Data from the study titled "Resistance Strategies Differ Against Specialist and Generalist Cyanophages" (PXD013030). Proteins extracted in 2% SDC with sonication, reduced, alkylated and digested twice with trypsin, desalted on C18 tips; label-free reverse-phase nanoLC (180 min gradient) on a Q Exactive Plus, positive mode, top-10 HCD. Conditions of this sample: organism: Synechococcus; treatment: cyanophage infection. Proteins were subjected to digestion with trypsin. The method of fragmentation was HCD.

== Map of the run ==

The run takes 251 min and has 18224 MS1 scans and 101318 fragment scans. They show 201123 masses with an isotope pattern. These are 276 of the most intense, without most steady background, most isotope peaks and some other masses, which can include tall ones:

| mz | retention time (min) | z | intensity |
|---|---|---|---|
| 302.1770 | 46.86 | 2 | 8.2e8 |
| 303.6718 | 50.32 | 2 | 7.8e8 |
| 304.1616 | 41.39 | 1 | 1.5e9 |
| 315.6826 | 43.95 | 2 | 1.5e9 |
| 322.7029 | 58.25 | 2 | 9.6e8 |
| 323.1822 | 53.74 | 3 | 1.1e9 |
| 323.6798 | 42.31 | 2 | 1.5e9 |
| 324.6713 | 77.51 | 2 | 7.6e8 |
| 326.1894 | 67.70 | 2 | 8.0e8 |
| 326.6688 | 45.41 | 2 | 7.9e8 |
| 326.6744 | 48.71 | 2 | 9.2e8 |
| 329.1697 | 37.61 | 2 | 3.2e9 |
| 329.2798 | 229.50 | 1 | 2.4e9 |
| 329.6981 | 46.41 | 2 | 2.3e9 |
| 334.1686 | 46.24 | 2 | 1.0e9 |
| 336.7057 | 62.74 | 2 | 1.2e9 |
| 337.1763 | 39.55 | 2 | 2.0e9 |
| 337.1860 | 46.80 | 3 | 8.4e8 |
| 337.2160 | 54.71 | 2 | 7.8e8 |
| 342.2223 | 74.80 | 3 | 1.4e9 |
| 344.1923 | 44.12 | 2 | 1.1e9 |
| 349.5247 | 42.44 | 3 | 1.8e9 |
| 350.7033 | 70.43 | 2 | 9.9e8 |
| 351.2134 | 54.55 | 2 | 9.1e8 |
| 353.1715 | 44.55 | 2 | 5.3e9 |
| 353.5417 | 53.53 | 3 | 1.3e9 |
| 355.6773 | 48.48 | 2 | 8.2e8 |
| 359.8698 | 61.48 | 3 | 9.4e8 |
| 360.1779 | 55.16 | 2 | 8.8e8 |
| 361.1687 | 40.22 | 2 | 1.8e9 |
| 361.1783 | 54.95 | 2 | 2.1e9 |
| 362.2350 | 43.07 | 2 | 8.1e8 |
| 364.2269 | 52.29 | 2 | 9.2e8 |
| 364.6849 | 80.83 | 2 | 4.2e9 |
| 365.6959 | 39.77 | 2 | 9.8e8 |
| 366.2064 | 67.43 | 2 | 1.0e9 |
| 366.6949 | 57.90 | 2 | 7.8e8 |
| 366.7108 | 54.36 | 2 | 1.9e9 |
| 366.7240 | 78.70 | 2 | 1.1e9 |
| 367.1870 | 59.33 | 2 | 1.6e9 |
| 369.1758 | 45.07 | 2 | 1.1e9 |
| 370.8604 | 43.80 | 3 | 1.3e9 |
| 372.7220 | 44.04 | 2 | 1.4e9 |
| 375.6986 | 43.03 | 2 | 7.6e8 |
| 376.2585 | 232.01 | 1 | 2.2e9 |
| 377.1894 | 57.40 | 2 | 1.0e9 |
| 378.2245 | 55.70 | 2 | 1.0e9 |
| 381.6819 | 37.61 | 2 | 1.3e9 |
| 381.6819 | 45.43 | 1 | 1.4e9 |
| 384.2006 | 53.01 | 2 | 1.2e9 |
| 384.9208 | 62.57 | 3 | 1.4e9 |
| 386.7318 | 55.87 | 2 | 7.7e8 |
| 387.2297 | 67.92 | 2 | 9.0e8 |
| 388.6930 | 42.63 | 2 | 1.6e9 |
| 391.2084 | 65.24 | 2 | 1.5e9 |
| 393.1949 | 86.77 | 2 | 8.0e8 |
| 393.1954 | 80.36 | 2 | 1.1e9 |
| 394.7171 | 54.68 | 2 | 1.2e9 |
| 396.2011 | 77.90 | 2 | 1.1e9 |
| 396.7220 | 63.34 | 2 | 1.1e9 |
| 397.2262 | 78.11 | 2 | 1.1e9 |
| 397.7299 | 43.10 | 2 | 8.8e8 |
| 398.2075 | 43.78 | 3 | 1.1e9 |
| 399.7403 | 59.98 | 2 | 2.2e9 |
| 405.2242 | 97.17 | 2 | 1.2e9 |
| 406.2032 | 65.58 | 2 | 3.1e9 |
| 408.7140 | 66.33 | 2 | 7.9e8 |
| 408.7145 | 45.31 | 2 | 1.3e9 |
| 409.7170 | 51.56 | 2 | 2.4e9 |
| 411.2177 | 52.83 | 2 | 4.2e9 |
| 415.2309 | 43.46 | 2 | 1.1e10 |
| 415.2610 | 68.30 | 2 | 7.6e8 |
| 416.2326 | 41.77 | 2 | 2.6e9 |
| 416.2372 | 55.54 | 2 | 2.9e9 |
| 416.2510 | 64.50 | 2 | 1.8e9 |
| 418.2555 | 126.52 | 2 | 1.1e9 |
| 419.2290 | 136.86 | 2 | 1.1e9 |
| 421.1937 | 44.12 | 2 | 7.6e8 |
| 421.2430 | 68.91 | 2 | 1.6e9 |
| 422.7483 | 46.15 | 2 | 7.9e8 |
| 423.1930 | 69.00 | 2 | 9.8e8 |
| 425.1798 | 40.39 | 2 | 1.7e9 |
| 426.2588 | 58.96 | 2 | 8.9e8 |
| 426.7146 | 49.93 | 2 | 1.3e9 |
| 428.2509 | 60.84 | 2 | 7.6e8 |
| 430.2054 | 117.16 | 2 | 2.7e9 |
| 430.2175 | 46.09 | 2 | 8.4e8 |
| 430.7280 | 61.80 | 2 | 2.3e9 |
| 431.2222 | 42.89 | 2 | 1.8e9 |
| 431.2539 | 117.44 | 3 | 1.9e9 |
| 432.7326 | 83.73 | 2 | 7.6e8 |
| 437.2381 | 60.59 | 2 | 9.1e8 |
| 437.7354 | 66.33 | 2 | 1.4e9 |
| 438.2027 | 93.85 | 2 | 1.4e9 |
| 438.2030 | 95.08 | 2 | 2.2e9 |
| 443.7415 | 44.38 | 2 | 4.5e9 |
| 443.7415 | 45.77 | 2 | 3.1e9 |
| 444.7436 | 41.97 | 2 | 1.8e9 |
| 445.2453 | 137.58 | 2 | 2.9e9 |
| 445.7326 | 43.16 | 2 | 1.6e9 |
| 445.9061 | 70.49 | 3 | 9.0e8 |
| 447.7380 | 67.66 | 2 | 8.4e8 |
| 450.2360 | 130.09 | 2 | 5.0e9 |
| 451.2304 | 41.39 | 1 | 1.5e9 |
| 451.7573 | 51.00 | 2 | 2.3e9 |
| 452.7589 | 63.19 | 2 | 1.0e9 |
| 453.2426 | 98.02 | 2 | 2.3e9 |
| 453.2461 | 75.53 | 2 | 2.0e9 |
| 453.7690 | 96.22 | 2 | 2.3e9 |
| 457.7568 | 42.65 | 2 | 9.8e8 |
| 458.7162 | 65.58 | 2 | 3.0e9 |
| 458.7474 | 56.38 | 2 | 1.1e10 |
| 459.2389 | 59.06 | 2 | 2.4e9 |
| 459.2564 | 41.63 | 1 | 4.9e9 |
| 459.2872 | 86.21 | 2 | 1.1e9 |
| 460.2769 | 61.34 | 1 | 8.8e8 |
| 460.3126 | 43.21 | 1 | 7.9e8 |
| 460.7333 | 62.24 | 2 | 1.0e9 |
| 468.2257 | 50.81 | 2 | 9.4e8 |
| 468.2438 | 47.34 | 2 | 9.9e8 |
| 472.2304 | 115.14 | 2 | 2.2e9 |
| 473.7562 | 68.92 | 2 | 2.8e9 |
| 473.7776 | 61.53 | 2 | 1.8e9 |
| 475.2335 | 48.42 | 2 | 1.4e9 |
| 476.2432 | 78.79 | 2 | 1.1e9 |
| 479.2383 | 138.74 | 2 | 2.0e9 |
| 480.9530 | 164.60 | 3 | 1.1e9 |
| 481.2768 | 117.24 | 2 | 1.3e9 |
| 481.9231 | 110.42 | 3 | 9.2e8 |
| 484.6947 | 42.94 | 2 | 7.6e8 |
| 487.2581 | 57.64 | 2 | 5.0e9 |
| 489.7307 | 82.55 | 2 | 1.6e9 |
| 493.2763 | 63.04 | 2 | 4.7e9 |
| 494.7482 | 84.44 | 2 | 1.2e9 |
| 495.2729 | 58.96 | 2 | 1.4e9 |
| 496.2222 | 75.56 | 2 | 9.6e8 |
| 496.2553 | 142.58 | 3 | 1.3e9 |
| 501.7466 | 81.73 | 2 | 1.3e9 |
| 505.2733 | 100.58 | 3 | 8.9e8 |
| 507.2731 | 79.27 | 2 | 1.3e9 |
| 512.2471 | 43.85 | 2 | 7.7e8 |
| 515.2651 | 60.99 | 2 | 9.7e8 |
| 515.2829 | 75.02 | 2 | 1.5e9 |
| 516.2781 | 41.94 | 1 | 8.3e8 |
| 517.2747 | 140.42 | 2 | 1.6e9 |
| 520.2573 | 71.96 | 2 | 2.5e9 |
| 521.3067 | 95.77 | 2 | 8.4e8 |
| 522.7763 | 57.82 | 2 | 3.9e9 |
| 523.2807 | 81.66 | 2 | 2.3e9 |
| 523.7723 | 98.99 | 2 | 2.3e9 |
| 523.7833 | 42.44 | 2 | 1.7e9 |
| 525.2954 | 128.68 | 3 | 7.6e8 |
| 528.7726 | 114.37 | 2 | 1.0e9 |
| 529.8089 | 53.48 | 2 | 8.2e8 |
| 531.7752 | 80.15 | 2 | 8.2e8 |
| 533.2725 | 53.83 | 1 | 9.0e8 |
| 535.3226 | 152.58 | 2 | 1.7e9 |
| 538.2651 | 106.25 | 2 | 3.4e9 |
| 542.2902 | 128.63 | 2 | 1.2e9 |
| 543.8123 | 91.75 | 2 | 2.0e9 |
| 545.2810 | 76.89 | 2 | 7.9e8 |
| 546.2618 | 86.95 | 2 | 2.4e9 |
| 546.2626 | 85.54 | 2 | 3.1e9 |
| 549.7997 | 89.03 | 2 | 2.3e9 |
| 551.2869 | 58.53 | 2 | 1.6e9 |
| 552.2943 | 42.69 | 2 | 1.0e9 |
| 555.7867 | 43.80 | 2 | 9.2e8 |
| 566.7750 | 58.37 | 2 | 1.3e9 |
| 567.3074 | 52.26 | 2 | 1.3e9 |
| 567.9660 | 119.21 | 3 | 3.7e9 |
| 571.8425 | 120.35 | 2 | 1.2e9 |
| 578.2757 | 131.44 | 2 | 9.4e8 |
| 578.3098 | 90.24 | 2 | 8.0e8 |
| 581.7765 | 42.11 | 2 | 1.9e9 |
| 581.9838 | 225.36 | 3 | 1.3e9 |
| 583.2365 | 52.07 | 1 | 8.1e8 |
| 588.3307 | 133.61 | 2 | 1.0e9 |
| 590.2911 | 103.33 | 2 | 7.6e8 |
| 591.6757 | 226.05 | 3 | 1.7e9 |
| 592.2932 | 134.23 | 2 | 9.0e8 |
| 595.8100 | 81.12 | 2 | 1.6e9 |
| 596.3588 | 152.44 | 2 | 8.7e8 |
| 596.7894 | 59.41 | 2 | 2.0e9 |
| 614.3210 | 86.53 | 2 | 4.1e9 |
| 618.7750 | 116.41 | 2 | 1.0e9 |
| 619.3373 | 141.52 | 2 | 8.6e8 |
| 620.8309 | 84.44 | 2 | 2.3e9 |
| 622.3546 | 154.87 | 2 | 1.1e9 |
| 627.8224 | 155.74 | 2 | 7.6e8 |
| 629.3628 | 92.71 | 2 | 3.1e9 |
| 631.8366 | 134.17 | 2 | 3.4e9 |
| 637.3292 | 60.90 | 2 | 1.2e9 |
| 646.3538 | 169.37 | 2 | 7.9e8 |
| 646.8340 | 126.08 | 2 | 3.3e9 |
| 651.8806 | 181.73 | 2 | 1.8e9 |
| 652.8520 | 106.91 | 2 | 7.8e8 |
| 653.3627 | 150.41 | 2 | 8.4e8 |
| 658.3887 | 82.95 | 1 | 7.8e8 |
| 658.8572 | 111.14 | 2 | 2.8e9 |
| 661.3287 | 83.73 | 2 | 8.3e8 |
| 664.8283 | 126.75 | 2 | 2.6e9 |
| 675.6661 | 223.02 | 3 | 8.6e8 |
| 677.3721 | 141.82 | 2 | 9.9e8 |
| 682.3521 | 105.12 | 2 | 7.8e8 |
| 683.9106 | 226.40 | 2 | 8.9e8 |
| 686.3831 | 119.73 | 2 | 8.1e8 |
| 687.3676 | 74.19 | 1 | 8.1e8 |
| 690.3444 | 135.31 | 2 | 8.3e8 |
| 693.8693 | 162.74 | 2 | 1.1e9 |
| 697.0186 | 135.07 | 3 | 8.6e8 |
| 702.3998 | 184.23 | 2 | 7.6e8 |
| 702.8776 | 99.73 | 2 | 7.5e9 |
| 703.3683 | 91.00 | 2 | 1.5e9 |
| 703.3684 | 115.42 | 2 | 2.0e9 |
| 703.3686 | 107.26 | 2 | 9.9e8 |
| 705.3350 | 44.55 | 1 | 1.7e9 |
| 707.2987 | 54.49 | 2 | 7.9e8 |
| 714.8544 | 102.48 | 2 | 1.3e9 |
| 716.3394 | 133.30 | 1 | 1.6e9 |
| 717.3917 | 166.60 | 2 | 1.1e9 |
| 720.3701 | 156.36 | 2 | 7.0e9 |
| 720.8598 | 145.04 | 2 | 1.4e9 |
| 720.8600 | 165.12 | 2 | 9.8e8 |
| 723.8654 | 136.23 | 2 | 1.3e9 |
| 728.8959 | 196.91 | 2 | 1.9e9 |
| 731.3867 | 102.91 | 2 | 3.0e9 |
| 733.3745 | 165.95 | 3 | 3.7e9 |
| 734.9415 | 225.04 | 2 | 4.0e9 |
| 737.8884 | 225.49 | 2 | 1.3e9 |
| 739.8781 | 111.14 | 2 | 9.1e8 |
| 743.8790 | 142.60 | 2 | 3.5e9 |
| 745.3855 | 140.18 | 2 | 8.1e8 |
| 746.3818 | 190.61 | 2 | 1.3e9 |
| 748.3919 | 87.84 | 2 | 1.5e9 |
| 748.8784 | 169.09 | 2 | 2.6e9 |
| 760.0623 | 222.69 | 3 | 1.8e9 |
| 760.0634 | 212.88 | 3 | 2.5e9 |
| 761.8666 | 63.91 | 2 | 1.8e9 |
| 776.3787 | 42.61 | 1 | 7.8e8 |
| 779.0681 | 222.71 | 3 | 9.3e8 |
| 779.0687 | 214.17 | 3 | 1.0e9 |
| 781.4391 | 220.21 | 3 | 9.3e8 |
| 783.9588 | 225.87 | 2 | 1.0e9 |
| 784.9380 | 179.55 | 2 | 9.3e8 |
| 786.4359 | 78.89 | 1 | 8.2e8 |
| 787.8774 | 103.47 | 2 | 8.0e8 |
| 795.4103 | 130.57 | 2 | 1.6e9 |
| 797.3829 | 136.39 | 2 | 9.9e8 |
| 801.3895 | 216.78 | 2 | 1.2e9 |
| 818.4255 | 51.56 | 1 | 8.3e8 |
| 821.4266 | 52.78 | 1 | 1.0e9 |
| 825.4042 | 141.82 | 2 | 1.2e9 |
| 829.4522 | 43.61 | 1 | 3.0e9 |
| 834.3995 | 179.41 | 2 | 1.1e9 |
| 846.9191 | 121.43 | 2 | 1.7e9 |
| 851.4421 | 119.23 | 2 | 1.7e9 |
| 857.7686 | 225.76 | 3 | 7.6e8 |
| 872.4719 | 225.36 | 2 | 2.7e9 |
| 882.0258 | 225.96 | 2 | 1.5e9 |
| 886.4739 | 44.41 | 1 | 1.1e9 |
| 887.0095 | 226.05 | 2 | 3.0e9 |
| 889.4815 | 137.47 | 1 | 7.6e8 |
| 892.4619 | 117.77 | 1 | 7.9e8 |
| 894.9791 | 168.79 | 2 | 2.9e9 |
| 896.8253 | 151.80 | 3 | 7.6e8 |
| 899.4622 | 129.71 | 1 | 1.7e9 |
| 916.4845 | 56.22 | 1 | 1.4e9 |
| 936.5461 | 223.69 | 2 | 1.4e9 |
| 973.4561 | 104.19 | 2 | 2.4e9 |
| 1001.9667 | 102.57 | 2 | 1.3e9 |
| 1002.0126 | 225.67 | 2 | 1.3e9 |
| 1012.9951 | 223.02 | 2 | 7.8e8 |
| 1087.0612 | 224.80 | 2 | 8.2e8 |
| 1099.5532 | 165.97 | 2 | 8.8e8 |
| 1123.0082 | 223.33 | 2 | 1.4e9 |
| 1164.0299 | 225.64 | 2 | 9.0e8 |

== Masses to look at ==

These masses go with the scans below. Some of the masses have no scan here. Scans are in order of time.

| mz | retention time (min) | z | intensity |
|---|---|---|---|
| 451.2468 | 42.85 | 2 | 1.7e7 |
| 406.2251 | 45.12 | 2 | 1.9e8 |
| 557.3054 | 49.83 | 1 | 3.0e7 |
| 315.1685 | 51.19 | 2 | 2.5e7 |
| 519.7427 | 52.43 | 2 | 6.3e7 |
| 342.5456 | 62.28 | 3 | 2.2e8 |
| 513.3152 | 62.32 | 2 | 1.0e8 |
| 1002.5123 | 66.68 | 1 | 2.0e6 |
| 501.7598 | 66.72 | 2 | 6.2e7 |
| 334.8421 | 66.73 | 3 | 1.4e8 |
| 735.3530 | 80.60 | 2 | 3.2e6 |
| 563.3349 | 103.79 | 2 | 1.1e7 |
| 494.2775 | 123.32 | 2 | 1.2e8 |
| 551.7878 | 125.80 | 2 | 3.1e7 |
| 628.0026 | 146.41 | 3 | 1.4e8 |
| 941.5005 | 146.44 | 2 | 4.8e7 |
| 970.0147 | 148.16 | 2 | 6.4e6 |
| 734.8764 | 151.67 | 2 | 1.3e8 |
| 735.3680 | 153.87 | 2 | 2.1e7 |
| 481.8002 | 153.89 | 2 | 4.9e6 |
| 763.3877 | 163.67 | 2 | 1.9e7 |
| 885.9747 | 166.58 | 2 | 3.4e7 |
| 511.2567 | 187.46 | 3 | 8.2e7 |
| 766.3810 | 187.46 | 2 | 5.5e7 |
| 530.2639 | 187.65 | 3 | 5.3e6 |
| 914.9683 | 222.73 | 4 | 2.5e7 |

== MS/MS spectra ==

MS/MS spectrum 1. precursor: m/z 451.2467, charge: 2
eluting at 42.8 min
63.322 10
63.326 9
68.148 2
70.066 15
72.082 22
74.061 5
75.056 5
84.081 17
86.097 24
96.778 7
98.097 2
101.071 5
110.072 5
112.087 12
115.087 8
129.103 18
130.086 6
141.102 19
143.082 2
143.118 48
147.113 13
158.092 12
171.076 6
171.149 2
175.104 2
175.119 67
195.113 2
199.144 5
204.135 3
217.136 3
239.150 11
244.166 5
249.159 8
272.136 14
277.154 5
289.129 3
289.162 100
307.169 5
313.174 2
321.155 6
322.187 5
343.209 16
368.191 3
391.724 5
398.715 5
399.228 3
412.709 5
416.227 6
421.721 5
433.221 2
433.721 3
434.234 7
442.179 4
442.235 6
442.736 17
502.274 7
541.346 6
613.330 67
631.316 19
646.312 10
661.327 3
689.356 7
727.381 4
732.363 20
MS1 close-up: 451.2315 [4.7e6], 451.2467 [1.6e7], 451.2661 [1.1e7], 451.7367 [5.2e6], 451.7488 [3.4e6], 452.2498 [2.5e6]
Peak assignments:
y1	175.119
y2	289.162
y5	646.312
b5	613.330
b5++	307.169
y1-NH3	158.092
y2-NH3	272.136
b2-NH3	239.150
b3-NH3	368.191
precursor-NH3++	442.736
imm(V)	72.082
imm(L/I)	86.097
imm(R-NH3)	112.087
Suggested sequence: VREIDNR - 65%

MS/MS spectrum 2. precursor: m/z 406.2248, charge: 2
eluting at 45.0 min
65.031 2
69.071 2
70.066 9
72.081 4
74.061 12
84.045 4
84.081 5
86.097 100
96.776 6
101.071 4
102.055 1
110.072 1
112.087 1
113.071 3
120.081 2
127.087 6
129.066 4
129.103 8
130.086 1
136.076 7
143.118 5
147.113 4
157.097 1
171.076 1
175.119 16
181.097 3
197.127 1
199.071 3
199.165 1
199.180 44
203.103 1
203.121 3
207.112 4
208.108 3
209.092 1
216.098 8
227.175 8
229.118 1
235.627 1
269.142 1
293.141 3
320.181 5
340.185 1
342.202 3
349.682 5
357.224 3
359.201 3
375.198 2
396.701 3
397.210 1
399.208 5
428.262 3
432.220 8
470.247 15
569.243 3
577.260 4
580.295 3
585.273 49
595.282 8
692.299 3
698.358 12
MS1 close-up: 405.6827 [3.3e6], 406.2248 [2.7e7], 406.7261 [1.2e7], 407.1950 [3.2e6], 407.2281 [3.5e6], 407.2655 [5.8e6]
Peak assignments:
y1	175.119
y3	399.208
y4	470.247
y4++	235.627
y5	585.273
y5++	293.141
y6	698.358
y6++	349.682
b2	227.175
b3	342.202
a2	199.180
internal LD	229.118
imm(L/I)	86.097
imm(H)	110.072
imm(R-NH3)	112.087
Suggested sequence: ILDASHR - 60%

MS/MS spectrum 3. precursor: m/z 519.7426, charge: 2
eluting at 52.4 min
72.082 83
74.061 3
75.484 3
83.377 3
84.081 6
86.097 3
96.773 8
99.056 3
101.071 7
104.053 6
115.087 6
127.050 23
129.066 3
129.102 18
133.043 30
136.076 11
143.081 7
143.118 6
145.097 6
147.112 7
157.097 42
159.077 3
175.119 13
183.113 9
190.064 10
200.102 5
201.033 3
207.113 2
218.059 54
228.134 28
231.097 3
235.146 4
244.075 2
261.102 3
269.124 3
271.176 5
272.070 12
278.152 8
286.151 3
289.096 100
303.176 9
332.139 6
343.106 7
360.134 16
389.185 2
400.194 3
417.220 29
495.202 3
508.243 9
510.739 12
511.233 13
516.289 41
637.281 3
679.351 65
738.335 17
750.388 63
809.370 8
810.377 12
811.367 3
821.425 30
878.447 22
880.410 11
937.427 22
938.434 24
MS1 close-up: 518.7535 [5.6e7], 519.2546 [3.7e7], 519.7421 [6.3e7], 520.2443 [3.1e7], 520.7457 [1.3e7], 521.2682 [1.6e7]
Peak assignments:
y1	175.119
y2	303.176
y3	417.220
y4	516.289
y5	679.351
y6	750.388
y7	821.425
y8	878.447
b2	218.059
b3	289.096
b4	360.134
y2-NH3	286.151
y3-NH3	400.194
a1	133.043
a2	190.064
a3	261.102
a4	332.139
precursor-H2O++	510.739
precursor-NH3++	511.233
internal AA-CO	115.087
internal GA	129.066
internal AA	143.081
internal GAA	200.102
imm(V)	72.082
imm(Q)	101.071
imm(Y)	136.076
Suggested sequence: C[Carbamidomethyl]GAAYVNQR - 99%
Probable co-eluting peptide: VGAATETEMK [z=2] - y1 147.112, b2 157.097, b3 228.134, y2 278.152, y4 508.243, y5 637.281, y6 738.335, y7 809.370, y8 880.410, y9 937.427

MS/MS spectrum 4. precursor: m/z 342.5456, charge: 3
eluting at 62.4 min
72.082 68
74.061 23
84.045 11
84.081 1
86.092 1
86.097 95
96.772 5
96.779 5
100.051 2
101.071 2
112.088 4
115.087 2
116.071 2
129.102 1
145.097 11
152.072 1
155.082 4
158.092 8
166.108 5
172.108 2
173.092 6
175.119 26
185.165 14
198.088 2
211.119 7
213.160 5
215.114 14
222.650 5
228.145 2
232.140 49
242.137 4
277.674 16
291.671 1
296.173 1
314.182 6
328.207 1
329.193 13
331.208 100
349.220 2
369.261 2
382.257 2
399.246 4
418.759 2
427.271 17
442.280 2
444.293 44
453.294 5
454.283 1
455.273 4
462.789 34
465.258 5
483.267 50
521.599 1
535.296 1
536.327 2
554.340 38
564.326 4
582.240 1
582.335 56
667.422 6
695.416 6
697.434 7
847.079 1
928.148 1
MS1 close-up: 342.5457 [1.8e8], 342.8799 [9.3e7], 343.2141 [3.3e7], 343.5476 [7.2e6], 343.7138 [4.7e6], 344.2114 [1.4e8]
Peak assignments:
y1	175.119
y2	232.140
y3	331.208
y3++	166.108
y4	444.293
y4++	222.650
y7	697.434
y7++	349.220
y8++	427.271
y9++	462.789
b2	173.092
b3	329.193
b5	483.267
b5++	242.137
b6	582.335
b6++	291.671
b7	695.416
y1-NH3	158.092
y2-NH3	215.114
y3-NH3	314.182
y8-NH3++	418.759
b2-H2O	155.082
b5-H2O	465.258
b6-H2O	564.326
a1	74.061
a2	145.097
a5	455.273
a6	554.340
a7	667.422
internal VL-CO	185.165
internal VL	213.160
internal AR	228.145
imm(V)	72.082
imm(L/I)	86.097
imm(R-NH3)	112.088
Suggested sequence: TARPGVLVGR - 99%

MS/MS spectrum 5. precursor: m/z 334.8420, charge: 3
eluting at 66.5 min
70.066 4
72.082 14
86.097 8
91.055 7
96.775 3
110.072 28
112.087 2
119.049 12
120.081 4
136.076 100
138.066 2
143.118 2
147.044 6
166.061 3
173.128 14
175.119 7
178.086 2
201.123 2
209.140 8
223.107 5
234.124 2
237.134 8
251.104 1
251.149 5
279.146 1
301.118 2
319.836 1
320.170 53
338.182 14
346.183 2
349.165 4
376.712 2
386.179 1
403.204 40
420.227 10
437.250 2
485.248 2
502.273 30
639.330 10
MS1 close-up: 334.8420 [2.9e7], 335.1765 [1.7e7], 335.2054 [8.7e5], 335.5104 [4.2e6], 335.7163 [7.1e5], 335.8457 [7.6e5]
Peak assignments:
y1	175.119
y3	346.183
y4	403.204
y5	502.273
y6	639.330
y6++	320.170
y7++	376.712
y8++	420.227
b2	251.104
y4-NH3	386.179
y5-NH3	485.248
a2	223.107
internal SI-CO	173.128
internal SI	201.123
internal HV-CO	209.140
internal HV	237.134
internal IH	251.149
internal SIH	338.182
internal SIHV	437.250
imm(V)	72.082
imm(L/I)	86.097
imm(H)	110.072
imm(R-NH3)	112.087
imm(Y)	136.076
Suggested sequence: YSIHVGGNR - 99%

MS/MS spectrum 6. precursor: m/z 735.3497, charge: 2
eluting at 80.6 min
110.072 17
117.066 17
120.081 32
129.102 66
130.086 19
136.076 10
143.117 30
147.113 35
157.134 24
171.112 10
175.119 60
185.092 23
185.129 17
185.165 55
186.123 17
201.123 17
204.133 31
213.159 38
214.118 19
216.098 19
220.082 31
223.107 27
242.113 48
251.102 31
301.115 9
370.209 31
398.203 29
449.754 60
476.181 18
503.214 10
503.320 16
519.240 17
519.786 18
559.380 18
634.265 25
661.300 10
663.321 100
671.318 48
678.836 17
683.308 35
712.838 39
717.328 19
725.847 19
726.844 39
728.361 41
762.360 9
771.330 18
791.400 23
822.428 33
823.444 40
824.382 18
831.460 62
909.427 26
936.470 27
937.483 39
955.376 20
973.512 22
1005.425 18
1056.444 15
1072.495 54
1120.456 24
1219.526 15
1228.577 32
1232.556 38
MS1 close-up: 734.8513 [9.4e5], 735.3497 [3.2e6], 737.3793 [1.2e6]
Peak assignments:
y1	147.113
y4	519.240
y5	634.265
y6	762.360
y7	909.427
y8	1072.495
y10	1228.577
y11++	663.321
b2	242.113
b4	398.203
y1-H2O	129.102
y1-NH3	130.086
a1	117.066
a2	214.118
a4	370.209
imm(F)	120.081
imm(Y)	136.076
Suggested sequence: [Carbamidomethyl]-SPGVYFKDEQDK - 55%

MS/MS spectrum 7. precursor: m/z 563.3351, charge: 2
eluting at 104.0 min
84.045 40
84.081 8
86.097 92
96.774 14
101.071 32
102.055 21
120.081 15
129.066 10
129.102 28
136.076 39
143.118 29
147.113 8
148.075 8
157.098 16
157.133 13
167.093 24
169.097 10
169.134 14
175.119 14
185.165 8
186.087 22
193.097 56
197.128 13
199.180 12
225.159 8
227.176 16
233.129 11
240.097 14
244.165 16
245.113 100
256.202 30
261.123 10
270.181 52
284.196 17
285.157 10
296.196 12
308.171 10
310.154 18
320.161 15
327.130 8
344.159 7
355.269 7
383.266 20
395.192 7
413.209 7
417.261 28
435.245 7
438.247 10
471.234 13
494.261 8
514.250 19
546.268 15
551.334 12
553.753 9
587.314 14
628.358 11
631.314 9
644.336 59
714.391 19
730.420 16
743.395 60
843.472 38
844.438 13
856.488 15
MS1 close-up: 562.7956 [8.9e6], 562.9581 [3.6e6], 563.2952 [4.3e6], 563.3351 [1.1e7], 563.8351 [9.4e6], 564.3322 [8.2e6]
Peak assignments:
y1	147.113
y6	587.314
y7	644.336
y9	856.488
b2	157.098
b3	270.181
b4	383.266
y6-H2O++	285.157
a2	129.102
a4	355.269
internal QGTG	344.159
imm(Q-NH3)	84.045
imm(K-NH3)	84.081
imm(L/I)	86.097
imm(Q)	101.071
Suggested sequence: GVLLVGPQGTGK - 99%

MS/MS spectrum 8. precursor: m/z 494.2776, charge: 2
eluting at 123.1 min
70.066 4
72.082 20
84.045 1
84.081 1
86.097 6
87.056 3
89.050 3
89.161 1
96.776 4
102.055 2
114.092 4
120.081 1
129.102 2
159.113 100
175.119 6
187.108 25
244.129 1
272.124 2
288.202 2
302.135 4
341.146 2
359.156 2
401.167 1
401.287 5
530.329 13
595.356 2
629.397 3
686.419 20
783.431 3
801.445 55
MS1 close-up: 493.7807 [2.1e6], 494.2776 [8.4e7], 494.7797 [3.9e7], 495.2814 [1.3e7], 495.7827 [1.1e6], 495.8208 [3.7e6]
Peak assignments: none made
Suggested sequence: none found

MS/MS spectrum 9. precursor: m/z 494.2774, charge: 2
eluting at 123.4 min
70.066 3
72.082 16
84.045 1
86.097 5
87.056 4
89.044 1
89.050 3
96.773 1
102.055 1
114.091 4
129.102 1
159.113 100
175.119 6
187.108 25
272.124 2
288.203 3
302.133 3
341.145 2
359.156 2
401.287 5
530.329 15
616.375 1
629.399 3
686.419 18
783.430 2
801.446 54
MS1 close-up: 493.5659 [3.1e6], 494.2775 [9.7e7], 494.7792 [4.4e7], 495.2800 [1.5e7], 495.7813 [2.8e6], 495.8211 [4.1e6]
Peak assignments: none made
Suggested sequence: no peptide assigned

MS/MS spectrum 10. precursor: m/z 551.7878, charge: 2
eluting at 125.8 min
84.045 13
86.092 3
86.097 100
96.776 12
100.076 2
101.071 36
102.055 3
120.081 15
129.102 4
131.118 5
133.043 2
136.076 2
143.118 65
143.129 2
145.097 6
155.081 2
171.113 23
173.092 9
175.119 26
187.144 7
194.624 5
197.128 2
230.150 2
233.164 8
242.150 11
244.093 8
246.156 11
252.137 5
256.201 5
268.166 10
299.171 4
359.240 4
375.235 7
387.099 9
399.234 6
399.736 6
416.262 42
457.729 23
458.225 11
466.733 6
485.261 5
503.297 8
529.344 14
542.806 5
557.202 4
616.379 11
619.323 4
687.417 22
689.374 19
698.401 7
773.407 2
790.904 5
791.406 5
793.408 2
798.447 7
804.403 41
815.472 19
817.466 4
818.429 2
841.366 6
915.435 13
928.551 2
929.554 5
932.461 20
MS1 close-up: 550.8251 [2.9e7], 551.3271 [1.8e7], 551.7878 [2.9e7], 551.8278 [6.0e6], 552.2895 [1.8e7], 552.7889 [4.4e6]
Peak assignments:
y1	175.119
y2	246.156
y3	359.240
y4	416.262
y5	529.344
y6	689.374
y7	804.403
y8	932.461
y8++	466.733
b2	171.113
b3	299.171
y4-NH3	399.234
y8-NH3	915.435
y8-H2O++	457.729
y8-NH3++	458.225
b5-NH3	557.202
a2	143.118
internal LQ	242.150
internal QD	244.093
imm(Q-NH3)	84.045
imm(L/I)	86.097
imm(Q)	101.071
imm(C(cam))	133.043
Suggested sequence: GLQDC[Carbamidomethyl]LGIAR - 99%

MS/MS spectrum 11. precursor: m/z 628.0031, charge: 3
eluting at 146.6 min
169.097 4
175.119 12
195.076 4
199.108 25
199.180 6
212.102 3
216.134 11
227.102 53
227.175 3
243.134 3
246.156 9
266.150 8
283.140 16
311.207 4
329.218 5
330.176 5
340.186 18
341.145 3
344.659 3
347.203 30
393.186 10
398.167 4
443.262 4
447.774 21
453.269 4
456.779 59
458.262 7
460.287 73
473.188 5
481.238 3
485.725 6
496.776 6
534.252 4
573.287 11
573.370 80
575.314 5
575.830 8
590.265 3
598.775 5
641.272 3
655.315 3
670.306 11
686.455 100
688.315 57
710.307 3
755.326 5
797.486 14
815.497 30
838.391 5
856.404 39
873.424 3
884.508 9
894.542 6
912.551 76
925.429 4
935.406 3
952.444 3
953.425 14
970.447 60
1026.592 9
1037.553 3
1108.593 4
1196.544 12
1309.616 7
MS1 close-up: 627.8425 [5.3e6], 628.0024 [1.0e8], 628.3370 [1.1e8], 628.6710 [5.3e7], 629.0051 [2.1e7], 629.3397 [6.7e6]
Peak assignments:
y1	175.119
y2	246.156
y3	347.203
y4	460.287
y5	573.370
y6	686.455
y7	815.497
y8	912.551
y8++	456.779
y9	1026.592
b2	216.134
b3	329.218
b4	458.262
b5	573.287
b6	688.315
b6++	344.659
b7++	393.186
b8	856.404
b9	970.447
b9++	485.725
b10++	534.252
b11	1196.544
b11++	598.775
b12	1309.616
b12++	655.315
y3-NH3	330.176
y4-NH3	443.262
y7-H2O	797.486
y8-H2O	894.542
y8-H2O++	447.774
b2-NH3	199.108
b3-H2O	311.207
b6-H2O	670.306
b8-H2O	838.391
b9-H2O	952.444
b9-NH3	953.425
b11-NH3++	590.265
internal PA	169.097
internal LI-CO	199.180
internal NP	212.102
internal PE	227.102
internal LI	227.175
internal LE	243.134
internal PAN	283.140
internal PEL	340.186
internal NPE	341.145
internal DPAN	398.167
internal PELI	453.269
internal LEDD	473.188
Suggested sequence: SKLEDDPANPELILTAR - 99%

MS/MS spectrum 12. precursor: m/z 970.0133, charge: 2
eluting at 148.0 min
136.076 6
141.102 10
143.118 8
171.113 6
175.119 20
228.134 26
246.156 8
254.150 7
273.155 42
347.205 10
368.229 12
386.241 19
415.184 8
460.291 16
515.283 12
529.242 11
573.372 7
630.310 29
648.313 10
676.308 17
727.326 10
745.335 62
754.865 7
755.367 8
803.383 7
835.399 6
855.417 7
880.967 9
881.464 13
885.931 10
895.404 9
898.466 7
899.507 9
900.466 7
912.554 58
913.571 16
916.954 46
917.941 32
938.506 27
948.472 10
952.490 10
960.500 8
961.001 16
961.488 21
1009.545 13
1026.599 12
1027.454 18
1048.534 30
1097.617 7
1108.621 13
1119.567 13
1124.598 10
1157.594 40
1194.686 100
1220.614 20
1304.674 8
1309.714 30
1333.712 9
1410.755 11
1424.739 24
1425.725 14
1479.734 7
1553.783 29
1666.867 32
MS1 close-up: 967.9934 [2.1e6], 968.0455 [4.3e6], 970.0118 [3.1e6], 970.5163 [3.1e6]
Peak assignments:
y1	175.119
y2	246.156
y3	347.205
y4	460.291
y5	573.372
y8	912.554
y9	1026.599
y11	1194.686
y12	1309.714
y13	1424.739
y14	1553.783
y15	1666.867
b2	273.155
b3	386.241
b4	515.283
b5	630.310
b6	745.335
b13	1479.734
b3-H2O	368.229
b6-H2O	727.326
precursor-H2O++	961.001
Suggested sequence: [Carbamidomethyl]-SKLEDDPANPELILTAR - 50% or SK[Carbamidomethyl]LEDDPANPELILTAR - 20%
Localization is not certain.

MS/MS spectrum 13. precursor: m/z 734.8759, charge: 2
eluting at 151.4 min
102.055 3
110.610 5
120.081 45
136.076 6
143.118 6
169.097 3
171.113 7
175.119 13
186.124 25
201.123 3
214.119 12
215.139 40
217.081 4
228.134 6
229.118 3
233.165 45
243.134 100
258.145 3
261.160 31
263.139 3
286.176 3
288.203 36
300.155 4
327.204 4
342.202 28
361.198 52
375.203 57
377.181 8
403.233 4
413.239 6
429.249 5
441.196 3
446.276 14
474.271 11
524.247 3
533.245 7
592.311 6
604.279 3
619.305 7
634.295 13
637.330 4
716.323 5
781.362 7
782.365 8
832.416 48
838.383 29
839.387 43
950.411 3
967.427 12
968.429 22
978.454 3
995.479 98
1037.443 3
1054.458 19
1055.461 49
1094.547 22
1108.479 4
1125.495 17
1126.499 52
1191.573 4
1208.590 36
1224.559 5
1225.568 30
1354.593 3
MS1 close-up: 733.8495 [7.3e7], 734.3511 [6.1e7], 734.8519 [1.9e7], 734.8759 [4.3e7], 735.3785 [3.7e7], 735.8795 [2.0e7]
Peak assignments:
y1	175.119
y2	288.203
y3	403.233
y5	619.305
y7	832.416
y8	995.479
y9	1094.547
y10	1208.590
b2	261.160
b3	375.203
b4	474.271
b5	637.330
y6-NH3	716.323
y8-NH3	978.454
y10-NH3	1191.573
a2	233.165
a4	446.276
internal NV-CO	186.124
internal DI-CO	201.123
internal NV	214.119
internal SE	217.081
internal LN	228.134
internal DI	229.118
internal VY	263.139
internal LNV	327.204
internal NVY	377.181
imm(E)	102.055
imm(F)	120.081
imm(Y)	136.076
Suggested sequence: FLNVYVNSEDIR - 99%

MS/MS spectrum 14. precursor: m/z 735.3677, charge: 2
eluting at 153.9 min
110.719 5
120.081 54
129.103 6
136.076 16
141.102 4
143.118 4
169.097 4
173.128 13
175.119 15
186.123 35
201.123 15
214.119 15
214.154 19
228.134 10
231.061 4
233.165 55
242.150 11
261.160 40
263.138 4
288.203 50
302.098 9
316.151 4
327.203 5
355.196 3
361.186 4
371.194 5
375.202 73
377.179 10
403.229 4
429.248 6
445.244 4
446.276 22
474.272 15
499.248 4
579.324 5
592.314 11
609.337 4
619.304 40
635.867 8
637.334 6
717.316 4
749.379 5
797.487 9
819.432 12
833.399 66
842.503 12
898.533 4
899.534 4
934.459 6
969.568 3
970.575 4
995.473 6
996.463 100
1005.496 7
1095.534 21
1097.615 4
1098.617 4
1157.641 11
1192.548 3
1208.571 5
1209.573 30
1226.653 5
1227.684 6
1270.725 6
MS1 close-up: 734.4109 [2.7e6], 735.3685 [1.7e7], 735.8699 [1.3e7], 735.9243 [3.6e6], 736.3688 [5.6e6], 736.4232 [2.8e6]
Against scan 13, this peptide measures about 0.98 Da heavier. The peaks in common include scan 13's b2, b3, b4, b5, y1, y2, y3 and y5. Moved by the same mass: scan 13's y7 to 833.399, y8 to 996.463, y9 to 1095.534, y10 to 1209.573.
Peak assignments:
y1	175.119
y2	288.203
y3	403.229
y5	619.304
y7	833.399
y8	996.463
y9	1095.534
y10	1209.573
b2	261.160
b3	375.202
b4	474.272
b5	637.334
y10-NH3	1192.548
a2	233.165
a4	446.276
a5	609.337
internal NV-CO	186.123
internal NV	214.119
internal LN	228.134
internal VY	263.138
internal LNV	327.203
internal NVY	377.179
imm(F)	120.081
imm(Y)	136.076
Suggested sequence: FLNVYVN[Deamidated]SEDIR - 99%

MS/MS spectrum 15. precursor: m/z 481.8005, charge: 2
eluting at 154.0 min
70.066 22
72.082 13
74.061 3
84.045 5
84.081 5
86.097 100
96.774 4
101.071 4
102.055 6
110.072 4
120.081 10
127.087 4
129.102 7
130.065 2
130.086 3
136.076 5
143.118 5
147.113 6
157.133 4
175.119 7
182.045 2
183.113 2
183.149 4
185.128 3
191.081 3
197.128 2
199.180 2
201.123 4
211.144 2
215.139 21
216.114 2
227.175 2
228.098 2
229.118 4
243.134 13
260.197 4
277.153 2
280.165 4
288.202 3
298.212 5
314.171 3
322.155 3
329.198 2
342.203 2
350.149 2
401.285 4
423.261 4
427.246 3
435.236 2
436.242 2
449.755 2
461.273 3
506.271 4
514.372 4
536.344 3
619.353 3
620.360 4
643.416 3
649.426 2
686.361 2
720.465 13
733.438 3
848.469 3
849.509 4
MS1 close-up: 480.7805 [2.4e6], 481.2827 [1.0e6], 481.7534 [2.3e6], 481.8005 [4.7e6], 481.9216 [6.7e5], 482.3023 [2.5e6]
Peak assignments:
y1	147.113
y2	260.197
y3	423.261
y4	536.344
y5	649.426
y6	720.465
y7	849.509
b2	243.134
b3	314.171
y1-H2O	129.102
y1-NH3	130.086
a2	215.139
internal AI-CO	157.133
internal AI	185.128
internal IL-CO	199.180
internal IL	227.175
internal LY	277.153
internal AIL	298.212
internal AILY	461.273
imm(E-H2O)	84.045
imm(K-NH3)	84.081
imm(L/I)	86.097
imm(E)	102.055
imm(Y)	136.076
Suggested sequence: LEAILYLK - 50% or IEAILYLK - 50%
Mass alone cannot separate the I and L versions.

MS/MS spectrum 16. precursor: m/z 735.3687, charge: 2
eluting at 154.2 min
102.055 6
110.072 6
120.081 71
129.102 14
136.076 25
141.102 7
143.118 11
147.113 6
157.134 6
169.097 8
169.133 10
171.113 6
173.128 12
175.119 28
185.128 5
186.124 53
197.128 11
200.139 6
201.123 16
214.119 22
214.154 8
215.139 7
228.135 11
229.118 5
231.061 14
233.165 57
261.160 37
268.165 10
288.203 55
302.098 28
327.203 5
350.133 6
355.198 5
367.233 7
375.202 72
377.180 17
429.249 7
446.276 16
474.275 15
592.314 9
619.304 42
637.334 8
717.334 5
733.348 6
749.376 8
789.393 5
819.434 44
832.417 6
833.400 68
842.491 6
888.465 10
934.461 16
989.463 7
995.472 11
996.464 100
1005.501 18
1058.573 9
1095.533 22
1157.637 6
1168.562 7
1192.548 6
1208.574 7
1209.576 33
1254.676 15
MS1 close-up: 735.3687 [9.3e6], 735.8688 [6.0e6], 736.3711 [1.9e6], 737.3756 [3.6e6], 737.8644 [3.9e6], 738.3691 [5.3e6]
The same precursor as scan 14 and at about the same time. Shared peaks include scan 14's b5, y1, y2, y5, y7, y8, y9 and y10.
Peak assignments:
y1	175.119
y2	288.203
y5	619.304
y7	833.400
y8	996.464
y9	1095.533
y10	1209.576
b2	261.160
b3	375.202
b4	474.275
b5	637.334
y10-NH3	1192.548
a2	233.165
a4	446.276
internal NV-CO	186.124
internal LN-CO	200.139
internal DI-CO	201.123
internal NV	214.119
internal LN	228.135
internal DI	229.118
internal LNV	327.203
internal NVY	377.180
imm(E)	102.055
imm(F)	120.081
imm(Y)	136.076
Suggested sequence: FLNVYVN[Deamidated]SEDIR - 85%

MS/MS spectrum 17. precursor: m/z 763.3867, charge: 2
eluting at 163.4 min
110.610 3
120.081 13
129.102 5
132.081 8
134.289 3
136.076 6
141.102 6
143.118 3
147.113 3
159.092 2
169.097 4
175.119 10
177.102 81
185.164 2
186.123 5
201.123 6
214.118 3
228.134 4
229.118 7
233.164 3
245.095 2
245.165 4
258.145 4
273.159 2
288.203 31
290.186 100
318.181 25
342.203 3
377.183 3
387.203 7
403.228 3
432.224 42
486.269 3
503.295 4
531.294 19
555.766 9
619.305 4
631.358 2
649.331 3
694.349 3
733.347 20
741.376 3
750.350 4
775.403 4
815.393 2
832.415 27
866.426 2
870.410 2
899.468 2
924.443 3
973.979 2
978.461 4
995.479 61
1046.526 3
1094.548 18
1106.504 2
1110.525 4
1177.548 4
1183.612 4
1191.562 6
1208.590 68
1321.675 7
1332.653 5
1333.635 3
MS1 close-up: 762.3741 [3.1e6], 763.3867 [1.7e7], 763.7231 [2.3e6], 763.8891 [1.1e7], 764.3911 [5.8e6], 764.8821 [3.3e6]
Compared with scan 13, the neutral mass is about 57.02 Da heavier. The peaks in common include that scan's y1, y2, y3, y5, y7, y8, y9 and y10. Moved by the same mass: that scan's b2 to 318.181, b3 to 432.224, b4 to 531.294, b5 to 694.349.
Peak assignments:
y1	175.119
y2	288.203
y3	403.228
y5	619.305
y6	733.347
y7	832.415
y8	995.479
y9	1094.548
y10	1208.590
y11	1321.675
b2	318.181
b3	432.224
b4	531.294
b5	694.349
y7-NH3	815.393
y8-NH3	978.461
y10-NH3	1191.562
b11-H2O	1333.635
a1	177.102
a2	290.186
a4	503.295
internal NV-CO	186.123
internal DI-CO	201.123
internal NV	214.118
internal LN	228.134
internal DI	229.118
internal NVY	377.183
imm(F)	120.081
imm(Y)	136.076
Suggested sequence: [Carbamidomethyl]-FLNVYVNSEDIR - 85%

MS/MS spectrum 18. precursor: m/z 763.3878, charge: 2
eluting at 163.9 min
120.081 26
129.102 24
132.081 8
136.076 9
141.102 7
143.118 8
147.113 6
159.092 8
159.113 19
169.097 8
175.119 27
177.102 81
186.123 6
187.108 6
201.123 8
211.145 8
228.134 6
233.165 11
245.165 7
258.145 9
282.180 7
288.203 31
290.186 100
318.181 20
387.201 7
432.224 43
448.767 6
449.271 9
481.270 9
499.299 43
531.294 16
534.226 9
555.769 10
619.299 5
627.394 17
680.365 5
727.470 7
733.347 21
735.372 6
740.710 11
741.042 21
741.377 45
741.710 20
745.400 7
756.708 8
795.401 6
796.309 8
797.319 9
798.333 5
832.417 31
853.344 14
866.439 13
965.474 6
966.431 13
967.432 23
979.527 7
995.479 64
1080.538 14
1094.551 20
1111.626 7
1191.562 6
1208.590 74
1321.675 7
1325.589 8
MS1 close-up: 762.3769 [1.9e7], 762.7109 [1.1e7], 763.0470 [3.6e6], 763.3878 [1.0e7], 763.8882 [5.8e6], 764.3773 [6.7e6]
Same precursor as scan 17 and at about the same time. Recurring here: scan 17's y2, y5, y6, y7, y8, y9, y10 and y11.
Peak assignments:
y1	175.119
y2	288.203
y5	619.299
y6	733.347
y7	832.417
y8	995.479
y9	1094.551
y10	1208.590
y11	1321.675
b2	318.181
b3	432.224
b4	531.294
y10-NH3	1191.562
a1	177.102
a2	290.186
internal LN	228.134
imm(F)	120.081
imm(Y)	136.076
Suggested sequence: [Carbamidomethyl]-FLNVYVNSEDIR - 85%

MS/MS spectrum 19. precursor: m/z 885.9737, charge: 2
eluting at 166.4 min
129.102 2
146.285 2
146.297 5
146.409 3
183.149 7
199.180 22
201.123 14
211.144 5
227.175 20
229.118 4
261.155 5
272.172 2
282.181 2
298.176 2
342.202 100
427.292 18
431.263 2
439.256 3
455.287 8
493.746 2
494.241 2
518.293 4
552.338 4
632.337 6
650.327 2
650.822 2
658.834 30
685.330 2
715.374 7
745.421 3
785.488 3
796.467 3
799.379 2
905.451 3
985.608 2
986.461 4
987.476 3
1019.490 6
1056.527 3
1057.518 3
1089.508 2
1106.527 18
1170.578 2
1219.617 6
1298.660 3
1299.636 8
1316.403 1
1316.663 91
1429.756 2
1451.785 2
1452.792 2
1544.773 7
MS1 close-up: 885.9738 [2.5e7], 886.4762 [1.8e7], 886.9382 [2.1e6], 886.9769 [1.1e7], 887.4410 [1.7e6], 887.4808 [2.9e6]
Peak assignments:
y2	261.155
y8	905.451
y9	1019.490
y10	1106.527
y11	1219.617
y12	1316.663
y12++	658.834
y13	1429.756
y13++	715.374
y14	1544.773
b2	227.175
b3	342.202
b4	455.287
b5	552.338
y1-H2O	129.102
y10-NH3	1089.508
y12-H2O	1298.660
y12-NH3	1299.636
y12-NH3++	650.327
a2	199.180
a4	427.292
internal IP-CO	183.149
internal IS	201.123
internal IP	211.144
internal ID	229.118
internal PIS	298.176
internal IDIP	439.256
Suggested sequence: LIDIPISNCINSNINK - 99%

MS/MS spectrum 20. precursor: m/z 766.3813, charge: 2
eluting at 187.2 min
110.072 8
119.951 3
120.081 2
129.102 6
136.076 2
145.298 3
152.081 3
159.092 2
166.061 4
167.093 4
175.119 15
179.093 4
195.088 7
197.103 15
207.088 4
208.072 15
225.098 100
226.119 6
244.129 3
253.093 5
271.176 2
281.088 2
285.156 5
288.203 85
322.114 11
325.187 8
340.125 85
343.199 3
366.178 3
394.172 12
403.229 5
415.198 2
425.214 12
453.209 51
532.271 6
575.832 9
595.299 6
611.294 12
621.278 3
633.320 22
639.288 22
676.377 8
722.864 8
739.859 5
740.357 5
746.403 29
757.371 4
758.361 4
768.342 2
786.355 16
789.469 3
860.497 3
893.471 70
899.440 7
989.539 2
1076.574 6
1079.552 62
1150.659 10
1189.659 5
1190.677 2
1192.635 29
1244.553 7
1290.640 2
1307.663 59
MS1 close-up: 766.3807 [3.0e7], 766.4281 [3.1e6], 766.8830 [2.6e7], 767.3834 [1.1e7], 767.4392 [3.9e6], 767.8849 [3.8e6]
Peak assignments:
y1	175.119
y2	288.203
y3	403.229
y4	532.271
y5	633.320
y6	746.403
y7	893.471
y8	1079.552
y9	1192.635
y10	1307.663
y11++	722.864
b2	225.098
b3	340.125
b4	453.209
b5	639.288
b6	786.355
b7	899.440
b10	1244.553
y2-NH3	271.176
y10-NH3	1290.640
b2-H2O	207.088
b3-H2O	322.114
b5-H2O	621.278
b6-H2O	768.342
a2	197.103
a4	425.214
a5	611.294
a6	758.361
precursor-H2O++	757.371
internal HD	253.093
internal HDL	366.178
internal DLW	415.198
imm(H)	110.072
imm(F)	120.081
imm(W)	159.092
Suggested sequence: SHDLWFLTEDIR - 99%

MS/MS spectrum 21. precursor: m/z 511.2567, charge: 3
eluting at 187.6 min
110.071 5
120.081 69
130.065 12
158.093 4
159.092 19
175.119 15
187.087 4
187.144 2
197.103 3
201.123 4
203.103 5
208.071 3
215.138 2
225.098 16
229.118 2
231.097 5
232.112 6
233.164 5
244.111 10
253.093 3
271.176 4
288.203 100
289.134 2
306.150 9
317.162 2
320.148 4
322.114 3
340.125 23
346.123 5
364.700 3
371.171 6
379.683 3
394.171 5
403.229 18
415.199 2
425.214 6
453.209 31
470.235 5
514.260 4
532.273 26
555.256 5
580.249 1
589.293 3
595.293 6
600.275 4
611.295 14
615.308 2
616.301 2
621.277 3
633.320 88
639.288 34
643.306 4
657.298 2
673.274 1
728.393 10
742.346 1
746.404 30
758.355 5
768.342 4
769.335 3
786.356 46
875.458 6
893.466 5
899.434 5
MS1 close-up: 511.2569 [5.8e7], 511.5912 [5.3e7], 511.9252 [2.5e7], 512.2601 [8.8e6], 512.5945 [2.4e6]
The same neutral mass as scan 20, at another charge and at about the same time. Recurring here: scan 20's b7, y1, y2, y3, y4, y5, y6 and y7.
Peak assignments:
y1	175.119
y2	288.203
y3	403.229
y4	532.273
y5	633.320
y5++	317.162
y6	746.404
y7	893.466
b2	225.098
b3	340.125
b4	453.209
b5	639.288
b5++	320.148
b6	786.356
b7	899.434
y1-NH3	158.093
y2-NH3	271.176
y4-H2O	514.260
y5-H2O	615.308
y6-H2O	728.393
y6-H2O++	364.700
y7-H2O	875.458
b3-H2O	322.114
b5-H2O	621.277
b6-H2O	768.342
a2	197.103
a4	425.214
a5	611.295
internal LT-CO	187.144
internal DL-CO	201.123
internal TE-CO	203.103
internal LT	215.138
internal DL	229.118
internal TE	231.097
internal HD	253.093
internal TED	346.123
internal DLW	415.199
imm(H)	110.071
imm(F)	120.081
imm(W)	159.092
Suggested sequence: SHDLWFLTEDIR - 99%

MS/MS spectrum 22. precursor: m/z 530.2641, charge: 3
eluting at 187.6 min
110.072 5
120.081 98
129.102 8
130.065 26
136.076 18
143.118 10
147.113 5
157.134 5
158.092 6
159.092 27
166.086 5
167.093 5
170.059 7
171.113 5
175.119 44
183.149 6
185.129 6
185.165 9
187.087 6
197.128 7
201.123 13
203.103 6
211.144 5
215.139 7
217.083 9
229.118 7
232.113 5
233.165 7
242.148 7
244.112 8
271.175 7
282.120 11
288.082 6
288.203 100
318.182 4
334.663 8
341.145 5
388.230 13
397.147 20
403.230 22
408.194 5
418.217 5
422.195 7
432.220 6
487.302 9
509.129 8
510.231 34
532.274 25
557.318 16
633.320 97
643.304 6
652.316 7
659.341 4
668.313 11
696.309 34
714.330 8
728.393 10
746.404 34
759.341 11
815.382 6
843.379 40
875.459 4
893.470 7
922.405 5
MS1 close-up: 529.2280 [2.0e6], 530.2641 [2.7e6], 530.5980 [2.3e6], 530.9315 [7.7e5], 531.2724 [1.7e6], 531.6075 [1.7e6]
Against scan 21, the neutral mass is about 57.02 Da heavier. Recurring here: that scan's y1, y2, y3, y4, y5, y6 and y7. Moved by the same mass: scan 21's b2 to 282.120, b3 to 397.147, b4 to 510.231, b5 to 696.309, b6 to 843.379.
Peak assignments:
y1	175.119
y2	288.203
y3	403.230
y4	532.274
y5	633.320
y6	746.404
y7	893.470
b2	282.120
b3	397.147
b4	510.231
b5	696.309
b6	843.379
b6++	422.195
y1-NH3	158.092
y2-NH3	271.175
y6-H2O	728.393
y7-H2O	875.459
a5	668.313
a6	815.382
internal LT-H2O	197.128
internal DL-CO	201.123
internal LT	215.139
internal DL	229.118
imm(H)	110.072
imm(F)	120.081
imm(W)	159.092
Suggested sequence: [Carbamidomethyl]-SHDLWFLTEDIR - 65% or SH[Carbamidomethyl]DLWFLTEDIR - 10%
Localization is not certain.

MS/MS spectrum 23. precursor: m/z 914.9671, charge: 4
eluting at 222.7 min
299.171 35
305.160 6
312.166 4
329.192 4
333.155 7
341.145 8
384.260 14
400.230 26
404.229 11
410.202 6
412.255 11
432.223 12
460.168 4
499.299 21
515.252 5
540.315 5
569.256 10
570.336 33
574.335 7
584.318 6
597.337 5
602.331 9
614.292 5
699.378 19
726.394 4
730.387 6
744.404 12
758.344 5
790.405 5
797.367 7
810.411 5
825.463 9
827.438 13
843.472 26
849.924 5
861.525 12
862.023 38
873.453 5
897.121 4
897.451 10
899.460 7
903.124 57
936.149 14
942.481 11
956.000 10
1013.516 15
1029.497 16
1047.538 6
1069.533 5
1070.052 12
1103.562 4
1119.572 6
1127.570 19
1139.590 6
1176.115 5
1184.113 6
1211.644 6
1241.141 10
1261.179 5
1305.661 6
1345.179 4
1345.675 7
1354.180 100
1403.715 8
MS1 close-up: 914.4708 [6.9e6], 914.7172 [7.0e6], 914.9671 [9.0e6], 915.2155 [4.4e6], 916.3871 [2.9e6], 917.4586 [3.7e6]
Peak assignments: none made
Suggested sequence: unidentified

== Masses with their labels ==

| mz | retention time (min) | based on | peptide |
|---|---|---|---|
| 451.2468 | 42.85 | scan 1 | VREIDNR (uncertain) |
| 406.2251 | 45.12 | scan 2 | ILDASHR (uncertain) |
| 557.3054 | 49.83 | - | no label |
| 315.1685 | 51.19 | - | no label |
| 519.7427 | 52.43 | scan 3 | C[Carbamidomethyl]GAAYVNQR |
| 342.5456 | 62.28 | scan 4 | TARPGVLVGR |
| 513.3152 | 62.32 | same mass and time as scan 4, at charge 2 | TARPGVLVGR |
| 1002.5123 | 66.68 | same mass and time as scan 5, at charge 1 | YSIHVGGNR |
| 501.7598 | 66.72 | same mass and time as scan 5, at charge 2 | YSIHVGGNR |
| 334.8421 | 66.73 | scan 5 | YSIHVGGNR |
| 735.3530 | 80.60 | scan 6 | [Carbamidomethyl]-SPGVYFKDEQDK (uncertain) |
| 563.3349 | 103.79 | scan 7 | GVLLVGPQGTGK |
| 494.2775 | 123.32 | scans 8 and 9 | no label |
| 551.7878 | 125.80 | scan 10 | GLQDC[Carbamidomethyl]LGIAR |
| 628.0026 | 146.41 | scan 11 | SKLEDDPANPELILTAR |
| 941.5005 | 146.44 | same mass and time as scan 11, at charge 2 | SKLEDDPANPELILTAR |
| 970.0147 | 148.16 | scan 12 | [Carbamidomethyl]-SKLEDDPANPELILTAR (only a guess) |
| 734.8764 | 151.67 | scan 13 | FLNVYVNSEDIR |
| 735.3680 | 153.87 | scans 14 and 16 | FLNVYVN[Deamidated]SEDIR |
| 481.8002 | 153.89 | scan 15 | LEAILYLK (I or L uncertain) |
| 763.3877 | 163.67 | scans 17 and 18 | [Carbamidomethyl]-FLNVYVNSEDIR |
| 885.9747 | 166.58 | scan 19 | LIDIPISNCINSNINK |
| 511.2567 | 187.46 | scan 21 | SHDLWFLTEDIR |
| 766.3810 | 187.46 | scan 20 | SHDLWFLTEDIR |
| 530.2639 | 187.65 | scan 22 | [Carbamidomethyl]-SHDLWFLTEDIR (uncertain) |
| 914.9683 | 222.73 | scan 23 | no label |